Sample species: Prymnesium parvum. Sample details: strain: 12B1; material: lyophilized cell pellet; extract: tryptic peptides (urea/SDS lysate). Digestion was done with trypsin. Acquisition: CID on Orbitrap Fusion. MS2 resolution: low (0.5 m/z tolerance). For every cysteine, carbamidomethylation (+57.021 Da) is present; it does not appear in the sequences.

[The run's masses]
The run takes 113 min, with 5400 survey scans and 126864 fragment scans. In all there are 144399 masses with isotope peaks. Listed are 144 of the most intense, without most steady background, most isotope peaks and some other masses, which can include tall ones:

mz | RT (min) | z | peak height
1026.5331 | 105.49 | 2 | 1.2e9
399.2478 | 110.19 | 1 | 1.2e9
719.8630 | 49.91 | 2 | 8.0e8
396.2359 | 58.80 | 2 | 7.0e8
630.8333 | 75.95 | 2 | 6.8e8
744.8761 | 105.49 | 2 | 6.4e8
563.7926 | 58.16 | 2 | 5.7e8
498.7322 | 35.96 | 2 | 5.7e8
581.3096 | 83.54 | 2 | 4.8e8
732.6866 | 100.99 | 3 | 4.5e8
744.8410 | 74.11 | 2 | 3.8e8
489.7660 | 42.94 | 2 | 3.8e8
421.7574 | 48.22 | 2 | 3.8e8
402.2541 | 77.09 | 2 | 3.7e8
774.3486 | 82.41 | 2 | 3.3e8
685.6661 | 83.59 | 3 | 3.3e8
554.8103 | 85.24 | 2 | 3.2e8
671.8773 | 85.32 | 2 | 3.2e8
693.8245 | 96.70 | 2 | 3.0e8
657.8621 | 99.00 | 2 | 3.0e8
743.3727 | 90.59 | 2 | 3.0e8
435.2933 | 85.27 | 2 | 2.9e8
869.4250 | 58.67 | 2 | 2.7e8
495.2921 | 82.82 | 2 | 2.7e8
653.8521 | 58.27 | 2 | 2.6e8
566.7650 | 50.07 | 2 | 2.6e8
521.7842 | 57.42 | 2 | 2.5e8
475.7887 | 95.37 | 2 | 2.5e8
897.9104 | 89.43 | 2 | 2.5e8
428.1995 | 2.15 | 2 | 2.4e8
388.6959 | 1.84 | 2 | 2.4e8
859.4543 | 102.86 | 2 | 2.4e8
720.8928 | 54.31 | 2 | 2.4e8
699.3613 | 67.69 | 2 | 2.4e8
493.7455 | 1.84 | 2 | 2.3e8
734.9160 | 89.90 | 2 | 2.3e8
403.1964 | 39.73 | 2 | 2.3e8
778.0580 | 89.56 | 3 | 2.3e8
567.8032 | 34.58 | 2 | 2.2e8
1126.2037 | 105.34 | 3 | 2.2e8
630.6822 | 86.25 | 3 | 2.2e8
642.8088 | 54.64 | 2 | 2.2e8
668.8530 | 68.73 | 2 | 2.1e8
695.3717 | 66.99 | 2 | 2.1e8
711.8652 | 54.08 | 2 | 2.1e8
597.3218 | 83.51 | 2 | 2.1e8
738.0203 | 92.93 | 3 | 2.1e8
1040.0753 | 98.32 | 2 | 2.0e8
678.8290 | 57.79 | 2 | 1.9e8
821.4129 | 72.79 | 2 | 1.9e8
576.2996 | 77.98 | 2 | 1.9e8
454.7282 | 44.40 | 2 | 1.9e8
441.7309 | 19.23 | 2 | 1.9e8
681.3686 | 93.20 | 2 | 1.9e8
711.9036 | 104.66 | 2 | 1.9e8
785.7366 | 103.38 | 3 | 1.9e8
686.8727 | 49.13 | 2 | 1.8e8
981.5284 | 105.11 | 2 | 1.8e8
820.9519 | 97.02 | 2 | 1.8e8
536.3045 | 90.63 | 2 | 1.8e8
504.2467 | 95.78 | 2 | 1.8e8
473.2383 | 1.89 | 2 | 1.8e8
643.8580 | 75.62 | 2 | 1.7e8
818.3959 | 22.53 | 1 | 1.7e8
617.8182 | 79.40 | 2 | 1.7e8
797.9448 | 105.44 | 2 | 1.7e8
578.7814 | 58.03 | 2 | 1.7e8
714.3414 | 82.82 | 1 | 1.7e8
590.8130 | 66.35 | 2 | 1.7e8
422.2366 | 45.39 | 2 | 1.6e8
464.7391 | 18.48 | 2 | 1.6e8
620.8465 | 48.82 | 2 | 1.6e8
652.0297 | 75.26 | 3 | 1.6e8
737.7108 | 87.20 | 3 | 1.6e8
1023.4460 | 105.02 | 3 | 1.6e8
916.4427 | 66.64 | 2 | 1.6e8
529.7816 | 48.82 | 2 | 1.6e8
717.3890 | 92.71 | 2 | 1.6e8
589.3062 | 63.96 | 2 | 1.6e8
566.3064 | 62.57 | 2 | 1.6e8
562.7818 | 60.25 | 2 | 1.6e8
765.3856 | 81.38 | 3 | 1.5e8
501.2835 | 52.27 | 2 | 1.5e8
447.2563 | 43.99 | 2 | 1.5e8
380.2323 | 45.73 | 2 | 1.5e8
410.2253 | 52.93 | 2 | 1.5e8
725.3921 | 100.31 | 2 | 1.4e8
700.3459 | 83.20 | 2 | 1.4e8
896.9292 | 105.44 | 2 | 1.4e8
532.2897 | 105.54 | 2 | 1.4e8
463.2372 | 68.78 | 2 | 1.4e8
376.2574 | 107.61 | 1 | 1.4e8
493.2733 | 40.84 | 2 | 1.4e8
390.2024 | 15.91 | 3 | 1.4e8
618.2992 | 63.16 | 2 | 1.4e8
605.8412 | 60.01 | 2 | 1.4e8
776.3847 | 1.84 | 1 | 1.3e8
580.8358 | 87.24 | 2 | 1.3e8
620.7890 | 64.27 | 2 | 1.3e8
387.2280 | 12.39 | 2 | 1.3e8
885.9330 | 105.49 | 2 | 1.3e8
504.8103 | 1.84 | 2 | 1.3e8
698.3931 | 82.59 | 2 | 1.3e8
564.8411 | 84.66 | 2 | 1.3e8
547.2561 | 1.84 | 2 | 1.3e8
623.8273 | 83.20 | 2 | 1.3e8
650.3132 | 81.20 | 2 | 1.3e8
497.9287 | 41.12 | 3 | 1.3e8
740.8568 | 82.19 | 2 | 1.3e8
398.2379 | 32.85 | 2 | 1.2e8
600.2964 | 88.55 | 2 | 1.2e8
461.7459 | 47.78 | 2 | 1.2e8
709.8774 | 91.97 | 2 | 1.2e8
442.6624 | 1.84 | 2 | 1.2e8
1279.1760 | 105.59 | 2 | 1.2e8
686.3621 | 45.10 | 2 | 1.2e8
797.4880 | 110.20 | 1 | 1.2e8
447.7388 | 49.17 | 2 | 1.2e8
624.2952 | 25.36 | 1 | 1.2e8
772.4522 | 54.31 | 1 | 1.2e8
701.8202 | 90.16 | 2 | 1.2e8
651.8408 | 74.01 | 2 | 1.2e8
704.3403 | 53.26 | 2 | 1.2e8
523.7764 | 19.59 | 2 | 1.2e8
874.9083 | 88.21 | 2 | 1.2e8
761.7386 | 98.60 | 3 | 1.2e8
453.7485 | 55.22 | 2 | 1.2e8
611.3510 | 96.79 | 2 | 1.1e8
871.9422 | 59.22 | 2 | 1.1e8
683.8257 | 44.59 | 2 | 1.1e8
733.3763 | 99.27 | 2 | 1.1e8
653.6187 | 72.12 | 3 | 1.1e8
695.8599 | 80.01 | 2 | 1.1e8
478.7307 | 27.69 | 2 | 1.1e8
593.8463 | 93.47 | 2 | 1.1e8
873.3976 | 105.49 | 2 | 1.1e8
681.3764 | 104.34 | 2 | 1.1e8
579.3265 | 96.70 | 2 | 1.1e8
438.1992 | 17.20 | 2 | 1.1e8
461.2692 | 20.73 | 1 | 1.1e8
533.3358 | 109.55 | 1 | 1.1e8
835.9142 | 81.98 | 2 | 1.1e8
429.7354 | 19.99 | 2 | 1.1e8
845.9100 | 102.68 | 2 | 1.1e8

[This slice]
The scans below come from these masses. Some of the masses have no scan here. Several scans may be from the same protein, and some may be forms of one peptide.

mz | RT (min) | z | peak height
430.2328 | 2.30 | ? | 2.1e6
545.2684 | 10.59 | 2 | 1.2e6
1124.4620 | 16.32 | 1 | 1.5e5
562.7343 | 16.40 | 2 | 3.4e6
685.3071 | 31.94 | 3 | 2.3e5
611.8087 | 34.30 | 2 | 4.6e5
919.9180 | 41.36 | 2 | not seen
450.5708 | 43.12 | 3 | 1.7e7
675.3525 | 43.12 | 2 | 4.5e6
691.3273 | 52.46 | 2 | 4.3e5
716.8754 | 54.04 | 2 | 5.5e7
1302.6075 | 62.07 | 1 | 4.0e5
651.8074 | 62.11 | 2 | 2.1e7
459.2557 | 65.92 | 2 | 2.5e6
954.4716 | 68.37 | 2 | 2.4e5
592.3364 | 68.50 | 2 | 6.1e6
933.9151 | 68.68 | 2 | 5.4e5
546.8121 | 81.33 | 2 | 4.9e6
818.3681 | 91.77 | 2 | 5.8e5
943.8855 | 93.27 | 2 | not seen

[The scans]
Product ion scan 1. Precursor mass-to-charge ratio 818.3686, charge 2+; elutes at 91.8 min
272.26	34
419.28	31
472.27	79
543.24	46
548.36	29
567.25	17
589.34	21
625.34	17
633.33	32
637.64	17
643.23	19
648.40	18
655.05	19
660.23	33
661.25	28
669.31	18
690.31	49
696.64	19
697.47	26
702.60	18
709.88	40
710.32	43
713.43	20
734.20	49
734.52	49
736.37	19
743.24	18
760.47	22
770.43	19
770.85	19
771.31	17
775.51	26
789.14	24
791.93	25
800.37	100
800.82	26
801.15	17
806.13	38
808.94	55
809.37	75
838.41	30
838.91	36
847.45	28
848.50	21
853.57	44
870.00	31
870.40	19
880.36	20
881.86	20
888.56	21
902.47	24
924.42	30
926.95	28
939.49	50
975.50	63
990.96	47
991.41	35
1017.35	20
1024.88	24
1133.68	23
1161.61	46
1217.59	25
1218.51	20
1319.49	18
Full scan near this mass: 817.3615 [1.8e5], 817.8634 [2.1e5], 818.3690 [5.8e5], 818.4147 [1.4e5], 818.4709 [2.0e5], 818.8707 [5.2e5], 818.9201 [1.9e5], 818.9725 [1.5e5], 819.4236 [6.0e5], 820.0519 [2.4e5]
Matched peaks:
y(2) 272.26
y(3) 419.28
y(4) 548.36
b(7)-H2O 643.23
y(13)²⁺ 710.32
y(6) 734.52
precursor-H2O²⁺ 809.37
y(7) 847.45
b(9) 902.47
y(8) 975.50
b(10) 1017.35
y(9) 1161.61
b(12) 1217.59
b(12) iso1 1218.51
Possible sequences: {"TDGGSGWQIDAEFPR": "99%"}

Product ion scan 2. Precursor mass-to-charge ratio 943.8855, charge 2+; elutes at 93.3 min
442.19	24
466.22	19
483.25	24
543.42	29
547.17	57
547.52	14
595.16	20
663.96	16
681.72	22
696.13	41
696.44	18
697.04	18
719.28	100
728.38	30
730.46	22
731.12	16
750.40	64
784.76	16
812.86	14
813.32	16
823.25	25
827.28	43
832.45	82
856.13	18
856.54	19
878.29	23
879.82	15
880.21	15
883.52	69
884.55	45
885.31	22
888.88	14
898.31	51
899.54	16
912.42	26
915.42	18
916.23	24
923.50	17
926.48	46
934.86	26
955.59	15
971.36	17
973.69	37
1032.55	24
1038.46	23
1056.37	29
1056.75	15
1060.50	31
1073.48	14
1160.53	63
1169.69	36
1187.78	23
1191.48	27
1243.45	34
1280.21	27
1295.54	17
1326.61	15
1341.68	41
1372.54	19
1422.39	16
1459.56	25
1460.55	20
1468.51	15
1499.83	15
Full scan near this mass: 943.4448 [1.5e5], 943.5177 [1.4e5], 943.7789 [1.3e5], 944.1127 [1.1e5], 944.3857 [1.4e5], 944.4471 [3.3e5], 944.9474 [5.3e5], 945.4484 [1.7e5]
Matched peaks:
y(3) 466.22
y(4) 595.16
y(5) 696.13
y(12)²⁺ 730.46
y(13)²⁺ 823.25
y(6) 827.28
y(14)²⁺ 879.82
y(7) 898.31
y(15)²⁺ 915.42
precursor-H2O²⁺ 934.86
b(9)-H2O 971.36
b(10) 1060.50
b(11) 1191.48
y(10) 1243.45
y(11) 1372.54
y(12) 1459.56
y(12) iso1 1460.55
Possible sequences: {"GALWSEDTEAMTECMR": "99%"}

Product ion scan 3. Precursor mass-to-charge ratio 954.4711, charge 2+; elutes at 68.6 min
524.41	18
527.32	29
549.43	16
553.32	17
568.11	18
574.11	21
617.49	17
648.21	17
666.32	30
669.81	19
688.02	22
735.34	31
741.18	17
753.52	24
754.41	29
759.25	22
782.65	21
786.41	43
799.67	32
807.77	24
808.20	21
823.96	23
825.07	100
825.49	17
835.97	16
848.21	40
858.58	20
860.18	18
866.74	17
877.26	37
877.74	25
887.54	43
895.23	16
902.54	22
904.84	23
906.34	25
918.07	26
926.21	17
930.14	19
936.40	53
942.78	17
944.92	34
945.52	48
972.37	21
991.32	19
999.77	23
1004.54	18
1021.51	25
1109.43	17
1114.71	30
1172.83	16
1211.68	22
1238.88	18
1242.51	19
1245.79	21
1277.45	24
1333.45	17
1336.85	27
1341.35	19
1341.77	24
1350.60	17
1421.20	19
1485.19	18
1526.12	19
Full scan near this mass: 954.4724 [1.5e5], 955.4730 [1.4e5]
Matched peaks:
b(7) 666.32
y(7) 786.41
y(15)²⁺ 825.07
y(8) 887.54
precursor-H2O²⁺ 945.52
b(10)-NH3 1004.54
b(10) 1021.51
y(10) 1114.71
y(11) 1242.51
y(12) 1341.77
Possible sequences: {"DGSPPLVQQVTPADEAQR": "90%"}

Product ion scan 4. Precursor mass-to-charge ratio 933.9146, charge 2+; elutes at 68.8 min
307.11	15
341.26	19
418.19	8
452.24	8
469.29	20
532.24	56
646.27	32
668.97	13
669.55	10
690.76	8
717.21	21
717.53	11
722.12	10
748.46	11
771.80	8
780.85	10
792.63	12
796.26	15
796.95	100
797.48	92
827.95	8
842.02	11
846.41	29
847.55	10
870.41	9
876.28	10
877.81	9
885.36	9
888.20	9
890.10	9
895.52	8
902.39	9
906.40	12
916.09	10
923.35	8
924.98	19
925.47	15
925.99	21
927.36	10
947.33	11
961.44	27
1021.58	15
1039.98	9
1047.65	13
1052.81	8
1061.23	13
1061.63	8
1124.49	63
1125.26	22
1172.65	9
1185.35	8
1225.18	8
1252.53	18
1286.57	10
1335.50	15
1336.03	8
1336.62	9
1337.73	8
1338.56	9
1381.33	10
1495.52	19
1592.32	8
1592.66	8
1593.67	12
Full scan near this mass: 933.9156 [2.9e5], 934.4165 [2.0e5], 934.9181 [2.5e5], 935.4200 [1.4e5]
Matched peaks:
y(2) 307.11
y(3)-NH3 418.19
b(4)-NH3 469.29
y(4) 532.24
y(5) 646.27
y(6) 717.21
y(12)²⁺ 748.46
y(13)²⁺ 796.95
y(7) 846.41
y(7) iso1 847.55
b(7) 906.40
precursor-H2O²⁺ 924.98
y(8) 961.44
b(8) 1021.58
y(9) 1124.49
y(10) 1252.53
b(11) 1335.50
y(11) 1381.33
y(12) 1495.52
y(13) 1592.66
Possible sequences: {"[Formyl]-FVPNEKYDEANPQCK": "85%"}

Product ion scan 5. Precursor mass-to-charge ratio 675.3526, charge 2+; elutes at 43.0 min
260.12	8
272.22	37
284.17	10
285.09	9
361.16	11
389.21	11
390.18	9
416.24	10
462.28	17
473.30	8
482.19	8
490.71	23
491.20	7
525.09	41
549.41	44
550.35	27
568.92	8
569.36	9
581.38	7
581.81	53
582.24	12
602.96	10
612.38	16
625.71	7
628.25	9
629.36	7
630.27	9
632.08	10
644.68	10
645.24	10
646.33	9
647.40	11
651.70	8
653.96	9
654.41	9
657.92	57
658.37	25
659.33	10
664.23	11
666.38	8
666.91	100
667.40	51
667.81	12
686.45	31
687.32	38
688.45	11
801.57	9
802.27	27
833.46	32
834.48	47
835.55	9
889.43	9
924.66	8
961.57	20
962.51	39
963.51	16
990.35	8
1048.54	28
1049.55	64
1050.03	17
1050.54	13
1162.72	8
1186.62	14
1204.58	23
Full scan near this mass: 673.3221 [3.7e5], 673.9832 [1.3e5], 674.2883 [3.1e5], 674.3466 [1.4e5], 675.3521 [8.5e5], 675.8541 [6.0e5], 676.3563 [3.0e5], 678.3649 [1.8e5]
Matched peaks:
y(2) 260.12
b(3)-H2O 284.17
y(3) or a(4) 361.16
b(4) 389.21
y(4) 462.28
y(9)²⁺ 525.09
y(5) 549.41
y(10)²⁺ 581.81
b(6)-NH3 647.40
b(6) 664.23
precursor-H2O²⁺ 666.38
y(6) 686.45
b(7) 801.57
y(7) 833.46
y(8) 961.57
y(9) 1048.54
b(11)-NH3 1186.62
Possible sequences: {"TSISQFHSTTIK": "99%"}

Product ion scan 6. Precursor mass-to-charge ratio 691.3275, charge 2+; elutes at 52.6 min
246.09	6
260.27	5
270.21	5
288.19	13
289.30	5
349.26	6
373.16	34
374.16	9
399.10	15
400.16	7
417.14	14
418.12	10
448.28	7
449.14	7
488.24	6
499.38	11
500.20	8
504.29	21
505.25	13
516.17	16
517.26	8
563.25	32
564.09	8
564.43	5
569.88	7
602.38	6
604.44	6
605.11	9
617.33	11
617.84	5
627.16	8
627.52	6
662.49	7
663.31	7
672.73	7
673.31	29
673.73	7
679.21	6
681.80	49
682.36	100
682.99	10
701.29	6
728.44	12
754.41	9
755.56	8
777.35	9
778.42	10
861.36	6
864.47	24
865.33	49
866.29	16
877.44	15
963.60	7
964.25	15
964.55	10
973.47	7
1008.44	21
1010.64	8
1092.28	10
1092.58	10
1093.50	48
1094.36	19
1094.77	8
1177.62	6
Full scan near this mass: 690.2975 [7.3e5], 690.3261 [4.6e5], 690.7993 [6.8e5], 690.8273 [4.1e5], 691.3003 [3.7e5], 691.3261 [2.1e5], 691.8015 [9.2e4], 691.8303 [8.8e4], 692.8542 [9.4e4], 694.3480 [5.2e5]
Matched peaks: none
Possible sequences: not identified

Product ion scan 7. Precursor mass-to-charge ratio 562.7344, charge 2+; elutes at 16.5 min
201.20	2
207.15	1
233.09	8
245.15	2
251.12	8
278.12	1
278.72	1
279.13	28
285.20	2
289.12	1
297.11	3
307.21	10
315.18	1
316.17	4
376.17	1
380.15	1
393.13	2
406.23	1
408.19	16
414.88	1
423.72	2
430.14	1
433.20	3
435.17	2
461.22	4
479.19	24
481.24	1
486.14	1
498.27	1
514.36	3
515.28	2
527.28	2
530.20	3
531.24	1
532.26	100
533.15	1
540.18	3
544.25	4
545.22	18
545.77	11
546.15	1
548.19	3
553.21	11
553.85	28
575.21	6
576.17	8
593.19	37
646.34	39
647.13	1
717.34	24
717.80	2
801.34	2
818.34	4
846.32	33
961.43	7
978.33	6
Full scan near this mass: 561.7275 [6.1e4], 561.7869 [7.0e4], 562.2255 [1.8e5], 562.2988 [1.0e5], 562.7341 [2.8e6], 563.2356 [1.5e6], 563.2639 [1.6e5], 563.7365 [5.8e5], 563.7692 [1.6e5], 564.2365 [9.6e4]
Compared with scan 4, this peptide measures about 742.36 Da lighter. Shared peaks include that scan's y(2), y(4), y(5), y(6) and y(7). Moved by the same mass: that scan's b(8) to 279.13 (b(2) here), b(11) to 593.19 (b(5) here).
Matched peaks:
a(2) 251.12
b(2) 279.13
y(2) 307.21
b(3) 408.19
y(7)²⁺ 423.72
y(3) 435.17
b(4)-H2O 461.22
b(4) 479.19
y(4)-H2O 514.36
y(4) 532.26
y(4) iso1 533.15
precursor-H2O²⁺ 553.85
b(5)-H2O 575.21
b(5)-NH3 576.17
b(5) 593.19
y(5) 646.34
y(6) 717.34
b(7)-NH3 801.34
b(7) 818.34
y(7) 846.32
b(8) 978.33
Possible sequences: {"YDEANPQCK": "99%"}

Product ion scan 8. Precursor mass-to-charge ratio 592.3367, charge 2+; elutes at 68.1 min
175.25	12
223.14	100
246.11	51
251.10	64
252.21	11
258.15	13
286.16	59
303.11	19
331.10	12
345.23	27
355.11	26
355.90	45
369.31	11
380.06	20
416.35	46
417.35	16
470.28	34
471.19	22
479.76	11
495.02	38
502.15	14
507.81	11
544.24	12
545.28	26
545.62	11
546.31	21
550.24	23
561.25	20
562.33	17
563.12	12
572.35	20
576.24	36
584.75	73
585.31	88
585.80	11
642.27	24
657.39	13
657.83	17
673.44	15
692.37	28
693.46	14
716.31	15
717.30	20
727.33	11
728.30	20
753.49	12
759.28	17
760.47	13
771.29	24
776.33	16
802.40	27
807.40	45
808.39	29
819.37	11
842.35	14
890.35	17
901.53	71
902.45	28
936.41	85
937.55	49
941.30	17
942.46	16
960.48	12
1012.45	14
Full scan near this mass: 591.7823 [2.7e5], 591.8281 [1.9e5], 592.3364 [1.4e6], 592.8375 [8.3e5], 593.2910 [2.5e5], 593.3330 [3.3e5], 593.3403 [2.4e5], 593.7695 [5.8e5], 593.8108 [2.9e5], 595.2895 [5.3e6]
Matched peaks: none
Possible sequences: not identified

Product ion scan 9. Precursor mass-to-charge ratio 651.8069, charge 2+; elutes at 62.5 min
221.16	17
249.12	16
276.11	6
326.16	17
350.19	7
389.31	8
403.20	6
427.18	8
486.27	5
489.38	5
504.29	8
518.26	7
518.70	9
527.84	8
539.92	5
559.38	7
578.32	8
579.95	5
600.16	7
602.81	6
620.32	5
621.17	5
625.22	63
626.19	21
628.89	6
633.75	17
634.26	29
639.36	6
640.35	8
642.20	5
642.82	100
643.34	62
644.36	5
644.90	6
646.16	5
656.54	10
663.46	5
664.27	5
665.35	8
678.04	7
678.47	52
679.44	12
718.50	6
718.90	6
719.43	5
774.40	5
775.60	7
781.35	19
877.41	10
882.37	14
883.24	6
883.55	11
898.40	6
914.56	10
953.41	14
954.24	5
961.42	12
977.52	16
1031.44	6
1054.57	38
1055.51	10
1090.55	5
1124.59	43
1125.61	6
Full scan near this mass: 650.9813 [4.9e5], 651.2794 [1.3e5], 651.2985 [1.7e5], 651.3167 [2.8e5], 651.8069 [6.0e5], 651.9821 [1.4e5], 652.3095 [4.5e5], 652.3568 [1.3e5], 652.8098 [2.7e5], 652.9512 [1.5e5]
Matched peaks:
a(2) 221.16
b(2) 249.12
y(2) 326.16
b(3) 350.19
b(4)-H2O 403.20
y(3) 427.18
b(5)-H2O 504.29
y(9)²⁺ 527.84
y(5) 625.22
y(5) iso1 626.19
precursor-H2O²⁺ 642.82
b(6) 678.47
b(6) iso1 679.44
y(6) 781.35
y(7) 882.37
y(7) iso1 883.24
y(8) 953.41
y(8) iso1 954.24
b(9) 977.52
y(9) 1054.57
y(9) iso1 1055.51
b(10) 1124.59
b(10) iso1 1125.61
Possible sequences: {"TFTATRPTTFC": "99%"}

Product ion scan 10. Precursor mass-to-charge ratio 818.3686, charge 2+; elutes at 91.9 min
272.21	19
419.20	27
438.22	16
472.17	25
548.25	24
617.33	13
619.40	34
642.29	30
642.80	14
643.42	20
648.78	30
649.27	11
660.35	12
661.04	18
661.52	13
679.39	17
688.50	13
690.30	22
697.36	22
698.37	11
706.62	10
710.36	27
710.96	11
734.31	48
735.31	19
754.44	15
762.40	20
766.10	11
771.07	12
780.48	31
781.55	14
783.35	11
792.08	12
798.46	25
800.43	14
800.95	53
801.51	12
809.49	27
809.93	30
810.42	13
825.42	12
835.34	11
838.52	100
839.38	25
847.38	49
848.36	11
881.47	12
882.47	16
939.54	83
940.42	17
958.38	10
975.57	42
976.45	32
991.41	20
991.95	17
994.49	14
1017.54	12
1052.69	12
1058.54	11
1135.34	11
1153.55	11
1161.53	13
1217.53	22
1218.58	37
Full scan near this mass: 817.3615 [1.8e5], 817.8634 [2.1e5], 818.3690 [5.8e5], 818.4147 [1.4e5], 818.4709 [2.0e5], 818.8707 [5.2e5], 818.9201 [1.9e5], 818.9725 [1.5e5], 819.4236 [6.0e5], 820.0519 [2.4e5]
Same precursor as scan 1 and at about the same time. Recurring here: scan 1's y(2), y(3), y(4), y(6), y(7), y(8), y(9) and y(13)²⁺.
Matched peaks:
y(2) 272.21
y(3) 419.20
y(4) 548.25
y(5) 619.40
y(13)²⁺ 710.36
y(6) 734.31
y(6) iso1 735.31
precursor-H2O²⁺ 809.49
y(7) 847.38
y(7) iso1 848.36
y(8) 975.57
y(8) iso1 976.45
b(10) 1017.54
y(9) 1161.53
b(12) 1217.53
y(10) 1218.58
Possible sequences: {"TDGGSGWQIDAEFPR": "99%"}

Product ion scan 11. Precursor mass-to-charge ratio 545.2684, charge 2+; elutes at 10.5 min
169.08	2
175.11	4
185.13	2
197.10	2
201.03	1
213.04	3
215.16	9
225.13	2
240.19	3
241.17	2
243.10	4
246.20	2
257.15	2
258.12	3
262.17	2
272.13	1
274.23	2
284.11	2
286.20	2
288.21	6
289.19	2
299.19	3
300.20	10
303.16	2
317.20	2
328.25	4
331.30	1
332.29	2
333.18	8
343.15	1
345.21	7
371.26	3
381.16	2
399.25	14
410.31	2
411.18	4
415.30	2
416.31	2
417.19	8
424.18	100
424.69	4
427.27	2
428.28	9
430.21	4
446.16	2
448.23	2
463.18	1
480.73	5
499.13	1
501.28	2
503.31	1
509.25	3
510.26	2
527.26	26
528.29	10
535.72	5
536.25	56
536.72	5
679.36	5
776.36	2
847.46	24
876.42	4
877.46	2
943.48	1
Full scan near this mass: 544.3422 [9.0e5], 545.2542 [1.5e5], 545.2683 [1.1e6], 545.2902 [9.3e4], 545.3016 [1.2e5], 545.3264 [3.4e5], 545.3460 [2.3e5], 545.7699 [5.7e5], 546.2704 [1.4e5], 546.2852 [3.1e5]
Matched peaks:
y(1) 175.11
a(2) 215.16
b(2)-H2O 225.13
b(2) 243.10
y(2) 303.16
b(4) 411.18
y(7)²⁺ 424.18
y(8)²⁺ 480.73
precursor-H2O²⁺ 536.25
y(5) 679.36
y(7) 847.46
Possible sequences: {"EIPASECKR": "90%"}

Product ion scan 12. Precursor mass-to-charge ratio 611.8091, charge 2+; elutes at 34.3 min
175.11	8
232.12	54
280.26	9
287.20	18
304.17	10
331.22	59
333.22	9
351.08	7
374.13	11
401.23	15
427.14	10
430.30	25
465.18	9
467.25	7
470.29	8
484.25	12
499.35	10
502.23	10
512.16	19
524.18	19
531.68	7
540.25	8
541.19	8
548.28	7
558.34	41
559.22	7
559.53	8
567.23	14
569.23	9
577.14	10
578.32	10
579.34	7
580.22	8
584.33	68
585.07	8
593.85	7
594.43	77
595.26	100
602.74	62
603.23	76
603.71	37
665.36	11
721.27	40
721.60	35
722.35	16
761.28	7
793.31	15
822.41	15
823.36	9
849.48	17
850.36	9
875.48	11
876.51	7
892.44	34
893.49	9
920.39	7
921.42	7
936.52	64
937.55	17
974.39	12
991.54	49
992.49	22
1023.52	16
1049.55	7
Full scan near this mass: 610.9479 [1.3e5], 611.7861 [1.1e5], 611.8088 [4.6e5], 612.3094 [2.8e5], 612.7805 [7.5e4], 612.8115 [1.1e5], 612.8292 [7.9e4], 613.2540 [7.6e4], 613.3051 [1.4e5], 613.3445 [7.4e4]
Matched peaks:
y(1) 175.11
y(2) 232.12
b(3) 287.20
y(3) 331.22
b(4) 374.13
y(4) 430.30
b(5)-H2O 484.25
b(5) 502.23
y(5)-H2O 540.25
y(5) 558.34
y(5) iso1 559.22
precursor-H2O²⁺ 603.23
b(6) 665.36
y(6) 721.27
b(7) 793.31
y(7) 849.48
y(7) iso1 850.36
b(8)-NH3 875.48
b(8)-NH3 iso1 876.51
b(8) 892.44
b(8) iso1 893.49
y(8) 936.52
y(8) iso1 937.55
b(9)-NH3 974.39
b(9) 991.54
b(9) iso1 992.49
Possible sequences: {"TGQSQYQVVGR": "99%"}

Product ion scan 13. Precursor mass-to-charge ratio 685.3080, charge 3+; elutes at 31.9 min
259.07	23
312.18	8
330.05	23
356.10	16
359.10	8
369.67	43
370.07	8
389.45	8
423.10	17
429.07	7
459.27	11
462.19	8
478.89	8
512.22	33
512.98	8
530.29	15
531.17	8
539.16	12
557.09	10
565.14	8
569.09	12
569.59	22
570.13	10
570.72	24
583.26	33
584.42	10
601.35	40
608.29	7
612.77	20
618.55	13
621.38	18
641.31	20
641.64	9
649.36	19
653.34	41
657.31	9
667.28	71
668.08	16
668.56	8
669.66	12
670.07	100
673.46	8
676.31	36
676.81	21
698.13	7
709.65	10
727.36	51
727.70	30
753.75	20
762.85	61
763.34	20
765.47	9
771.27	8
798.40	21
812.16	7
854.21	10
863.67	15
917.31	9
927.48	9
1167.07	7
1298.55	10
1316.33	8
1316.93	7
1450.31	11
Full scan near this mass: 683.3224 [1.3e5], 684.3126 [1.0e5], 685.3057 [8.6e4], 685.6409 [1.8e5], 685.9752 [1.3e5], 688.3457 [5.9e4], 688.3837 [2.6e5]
Matched peaks:
b(3)-H2O 312.18
b(3) 330.05
y(4)-NH3 or b(7)²⁺ 359.10
y(8)²⁺ 369.67
y(5)-H2O 429.07
b(4) 459.27
y(10)²⁺ 462.19
b(5)-H2O 512.22
b(5) 530.29
y(12)²⁺ 569.59
b(6)-H2O 583.26
b(6) 601.35
y(13)²⁺ 612.77
y(14)²⁺ 641.31
y(15)²⁺ 670.07
b(7)-H2O 698.13
y(16)²⁺ 727.36
y(17)²⁺ 762.85
y(18)²⁺ 798.40
b(9)-H2O 812.16
b(10) 917.31
y(20)²⁺ 927.48
b(14)-H2O 1298.55
Possible sequences: {"EAEEAADGGSSQLAGPHASGGR": "99%"}

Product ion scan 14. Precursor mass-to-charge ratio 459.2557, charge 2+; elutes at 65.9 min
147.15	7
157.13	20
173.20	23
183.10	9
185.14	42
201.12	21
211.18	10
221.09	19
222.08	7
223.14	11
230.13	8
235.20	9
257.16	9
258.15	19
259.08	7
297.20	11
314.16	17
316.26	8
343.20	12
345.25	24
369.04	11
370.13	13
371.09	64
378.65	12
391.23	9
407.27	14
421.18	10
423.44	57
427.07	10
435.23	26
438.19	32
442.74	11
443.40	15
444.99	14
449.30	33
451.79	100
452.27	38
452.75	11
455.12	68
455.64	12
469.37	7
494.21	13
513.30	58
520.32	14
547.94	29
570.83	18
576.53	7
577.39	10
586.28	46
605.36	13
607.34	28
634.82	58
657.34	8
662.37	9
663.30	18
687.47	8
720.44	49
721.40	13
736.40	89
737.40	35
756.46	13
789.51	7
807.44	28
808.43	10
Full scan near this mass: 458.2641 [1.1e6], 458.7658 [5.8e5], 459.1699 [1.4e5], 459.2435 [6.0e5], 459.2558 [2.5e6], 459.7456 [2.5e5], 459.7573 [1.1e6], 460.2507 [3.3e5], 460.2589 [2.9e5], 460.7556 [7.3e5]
Matched peaks: none
Possible sequences: no peptide assigned

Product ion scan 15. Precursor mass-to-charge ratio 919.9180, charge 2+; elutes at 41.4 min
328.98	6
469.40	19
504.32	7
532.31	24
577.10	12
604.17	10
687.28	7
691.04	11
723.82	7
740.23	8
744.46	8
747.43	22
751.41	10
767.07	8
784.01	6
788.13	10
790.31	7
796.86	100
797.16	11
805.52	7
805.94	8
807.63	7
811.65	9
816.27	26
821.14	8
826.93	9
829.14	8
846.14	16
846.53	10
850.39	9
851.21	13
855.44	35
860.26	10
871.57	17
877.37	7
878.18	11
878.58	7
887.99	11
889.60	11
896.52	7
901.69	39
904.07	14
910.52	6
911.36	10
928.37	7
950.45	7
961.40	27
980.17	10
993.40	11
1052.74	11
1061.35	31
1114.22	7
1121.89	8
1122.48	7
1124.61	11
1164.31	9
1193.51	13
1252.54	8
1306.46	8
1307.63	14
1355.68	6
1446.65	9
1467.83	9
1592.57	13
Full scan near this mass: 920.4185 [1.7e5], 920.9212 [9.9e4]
Against scan 4, this peptide measures about 27.99 Da lighter. Recurring here: scan 4's y(4), y(7), y(8), y(9), y(10), y(13) and y(13)²⁺. Shifted by that mass: scan 4's b(7) to 878.18, b(8) to 993.40, b(11) to 1307.63.
Matched peaks:
y(4) 532.31
a(6) 687.28
y(13)²⁺ 796.86
y(7) 846.14
a(7) 850.39
b(7)-H2O 860.26
b(7) 878.18
y(8) 961.40
b(8) 993.40
b(9) 1122.48
y(9) 1124.61
b(10) 1193.51
y(10) 1252.54
b(11) 1307.63
y(13) 1592.57
Possible sequences: {"FVPNEKYDEANPQCK": "99%"}

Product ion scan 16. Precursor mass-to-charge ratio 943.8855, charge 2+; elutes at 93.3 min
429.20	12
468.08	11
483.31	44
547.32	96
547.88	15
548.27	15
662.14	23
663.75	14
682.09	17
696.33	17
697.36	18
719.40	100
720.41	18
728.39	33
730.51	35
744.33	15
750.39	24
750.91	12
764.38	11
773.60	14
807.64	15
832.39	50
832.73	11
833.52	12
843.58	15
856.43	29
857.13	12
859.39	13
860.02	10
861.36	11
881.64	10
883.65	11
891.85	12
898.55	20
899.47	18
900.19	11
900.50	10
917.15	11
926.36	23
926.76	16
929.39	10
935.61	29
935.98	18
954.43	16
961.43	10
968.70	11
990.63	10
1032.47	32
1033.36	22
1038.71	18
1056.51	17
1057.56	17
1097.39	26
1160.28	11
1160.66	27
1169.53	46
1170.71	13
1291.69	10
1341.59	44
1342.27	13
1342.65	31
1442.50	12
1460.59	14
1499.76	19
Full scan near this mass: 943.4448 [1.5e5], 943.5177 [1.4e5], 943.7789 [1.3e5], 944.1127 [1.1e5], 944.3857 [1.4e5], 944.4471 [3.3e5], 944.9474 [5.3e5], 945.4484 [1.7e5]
Same precursor as scan 2 and at about the same time. Shared peaks include that scan's y(5), y(7) and y(12)²⁺.
Matched peaks:
y(5) 696.33
y(12)²⁺ 730.51
y(7) 898.55
y(12)-NH3 1442.50
Possible sequences: {"GALWSEDTEAMTECMR": "90%"}

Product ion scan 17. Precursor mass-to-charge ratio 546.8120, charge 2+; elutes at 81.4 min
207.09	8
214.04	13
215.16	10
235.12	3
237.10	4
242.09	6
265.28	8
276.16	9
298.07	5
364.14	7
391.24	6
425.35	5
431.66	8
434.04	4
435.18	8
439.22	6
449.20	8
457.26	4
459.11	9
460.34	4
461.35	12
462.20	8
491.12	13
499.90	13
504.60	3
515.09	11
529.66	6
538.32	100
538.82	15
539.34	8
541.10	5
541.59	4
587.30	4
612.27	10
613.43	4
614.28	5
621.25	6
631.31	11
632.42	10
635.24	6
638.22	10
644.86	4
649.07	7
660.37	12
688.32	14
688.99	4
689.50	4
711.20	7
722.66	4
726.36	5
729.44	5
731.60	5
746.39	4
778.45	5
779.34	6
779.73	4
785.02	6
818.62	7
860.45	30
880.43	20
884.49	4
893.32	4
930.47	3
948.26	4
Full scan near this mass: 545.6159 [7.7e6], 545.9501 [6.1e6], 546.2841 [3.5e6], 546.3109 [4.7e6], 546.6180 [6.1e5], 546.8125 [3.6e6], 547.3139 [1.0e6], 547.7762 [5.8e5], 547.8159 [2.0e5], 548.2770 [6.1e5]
Matched peaks: none
Possible sequences: no confident match

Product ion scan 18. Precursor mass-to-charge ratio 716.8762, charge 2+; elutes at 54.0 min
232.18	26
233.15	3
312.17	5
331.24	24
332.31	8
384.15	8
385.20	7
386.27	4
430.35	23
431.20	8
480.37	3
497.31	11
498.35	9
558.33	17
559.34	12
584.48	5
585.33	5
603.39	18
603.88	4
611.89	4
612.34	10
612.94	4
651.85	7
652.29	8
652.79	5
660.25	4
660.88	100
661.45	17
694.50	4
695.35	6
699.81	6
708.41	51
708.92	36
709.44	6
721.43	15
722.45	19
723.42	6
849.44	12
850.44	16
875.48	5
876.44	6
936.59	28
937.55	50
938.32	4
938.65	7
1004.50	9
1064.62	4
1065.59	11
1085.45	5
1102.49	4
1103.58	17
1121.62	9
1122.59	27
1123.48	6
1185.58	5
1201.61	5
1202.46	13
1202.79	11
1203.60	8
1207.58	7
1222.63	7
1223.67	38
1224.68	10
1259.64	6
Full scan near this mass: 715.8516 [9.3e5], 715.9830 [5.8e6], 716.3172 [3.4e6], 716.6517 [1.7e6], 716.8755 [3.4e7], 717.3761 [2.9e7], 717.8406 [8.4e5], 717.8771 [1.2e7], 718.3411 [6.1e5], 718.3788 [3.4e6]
Compared with scan 12, the neutral mass is about 210.13 Da heavier. Recurring here: that scan's y(2), y(3), y(4), y(5), y(6), y(7) and y(8). Moved by the same mass: scan 12's b(3) to 497.31 (b(5) here), b(4) to 584.48 (b(6) here), b(6) to 875.48 (b(8) here), b(8) to 1102.49 (b(10) here), b(9) to 1201.61 (b(11) here).
Matched peaks:
y(2) 232.18
b(3) 312.17
y(3) 331.24
y(4) 430.35
y(4) iso1 431.20
b(5)-NH3 480.37
b(5) 497.31
y(5) 558.33
b(6) 584.48
y(11)²⁺ 611.89
b(7)-H2O 694.50
b(7)-NH3 695.35
y(6) 721.43
y(7) 849.44
b(8) 875.48
y(8) 936.59
y(9) 1064.62
b(10) 1102.49
y(10)-H2O 1103.58
y(10) 1121.62
b(11) 1201.61
y(11) 1222.63
Possible sequences: {"LPTGQSQYQVVGR": "99%"}

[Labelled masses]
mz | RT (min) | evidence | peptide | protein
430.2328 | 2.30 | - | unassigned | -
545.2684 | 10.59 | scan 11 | EIPASECKR | 60S ribosomal protein L18a (A0AB34JCL2)
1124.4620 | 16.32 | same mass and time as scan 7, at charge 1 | YDEANPQCK | 60S ribosomal protein L18a (A0AB34JCL2)
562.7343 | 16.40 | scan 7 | YDEANPQCK | 60S ribosomal protein L18a (A0AB34JCL2)
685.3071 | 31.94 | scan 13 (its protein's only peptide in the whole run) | EAEEAADGGSSQLAGPHASGGR | Transcription initiation factor IIE subunit alpha N-terminal domain-containing protein (A0AB34J5Z7) (rests on one peptide)
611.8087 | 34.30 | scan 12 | TGQSQYQVVGR | 60S ribosomal protein L18a (A0AB34JCL2)
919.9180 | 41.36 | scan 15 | FVPNEKYDEANPQCK | 60S ribosomal protein L18a (A0AB34JCL2)
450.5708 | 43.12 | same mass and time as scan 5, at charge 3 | TSISQFHSTTIK | 60S ribosomal protein L18a (A0AB34JCL2)
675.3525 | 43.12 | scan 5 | TSISQFHSTTIK | 60S ribosomal protein L18a (A0AB34JCL2)
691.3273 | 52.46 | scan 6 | unassigned | -
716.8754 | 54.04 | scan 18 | LPTGQSQYQVVGR | 60S ribosomal protein L18a (A0AB34JCL2)
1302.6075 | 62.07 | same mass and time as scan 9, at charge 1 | TFTATRPTTFC | 60S ribosomal protein L18a (A0AB34JCL2)
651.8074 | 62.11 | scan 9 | TFTATRPTTFC | 60S ribosomal protein L18a (A0AB34JCL2)
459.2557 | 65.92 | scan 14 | unassigned | -
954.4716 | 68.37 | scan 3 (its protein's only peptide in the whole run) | DGSPPLVQQVTPADEAQR | KYNU (rests on one peptide)
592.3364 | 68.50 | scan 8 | unassigned | -
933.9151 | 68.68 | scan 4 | [Formyl]-FVPNEKYDEANPQCK | 60S ribosomal protein L18a (A0AB34JCL2)
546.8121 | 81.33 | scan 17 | unassigned | -
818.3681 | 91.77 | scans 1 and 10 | TDGGSGWQIDAEFPR | 3-phosphoshikimate 1-carboxyvinyltransferase (A0AB34IFH5)
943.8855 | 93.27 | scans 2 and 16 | GALWSEDTEAMTECMR | 3-phosphoshikimate 1-carboxyvinyltransferase (A0AB34IFH5)

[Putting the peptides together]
- Scans 1, 2, 10 and 16: 2 peptides of 3-phosphoshikimate 1-carboxyvinyltransferase (AB1Y20_014174, A0AB34IFH5). These scans cover residues 54-69 and 272-286 of its 469 residues.
- Scans 4, 5, 7, 9, 11, 12, 15 and 18: 7 peptides of 60S ribosomal protein L18a (AB1Y20_003083, A0AB34JCL2). These scans cover residues 16-43, 148-168 and 185-195 of its 195 residues.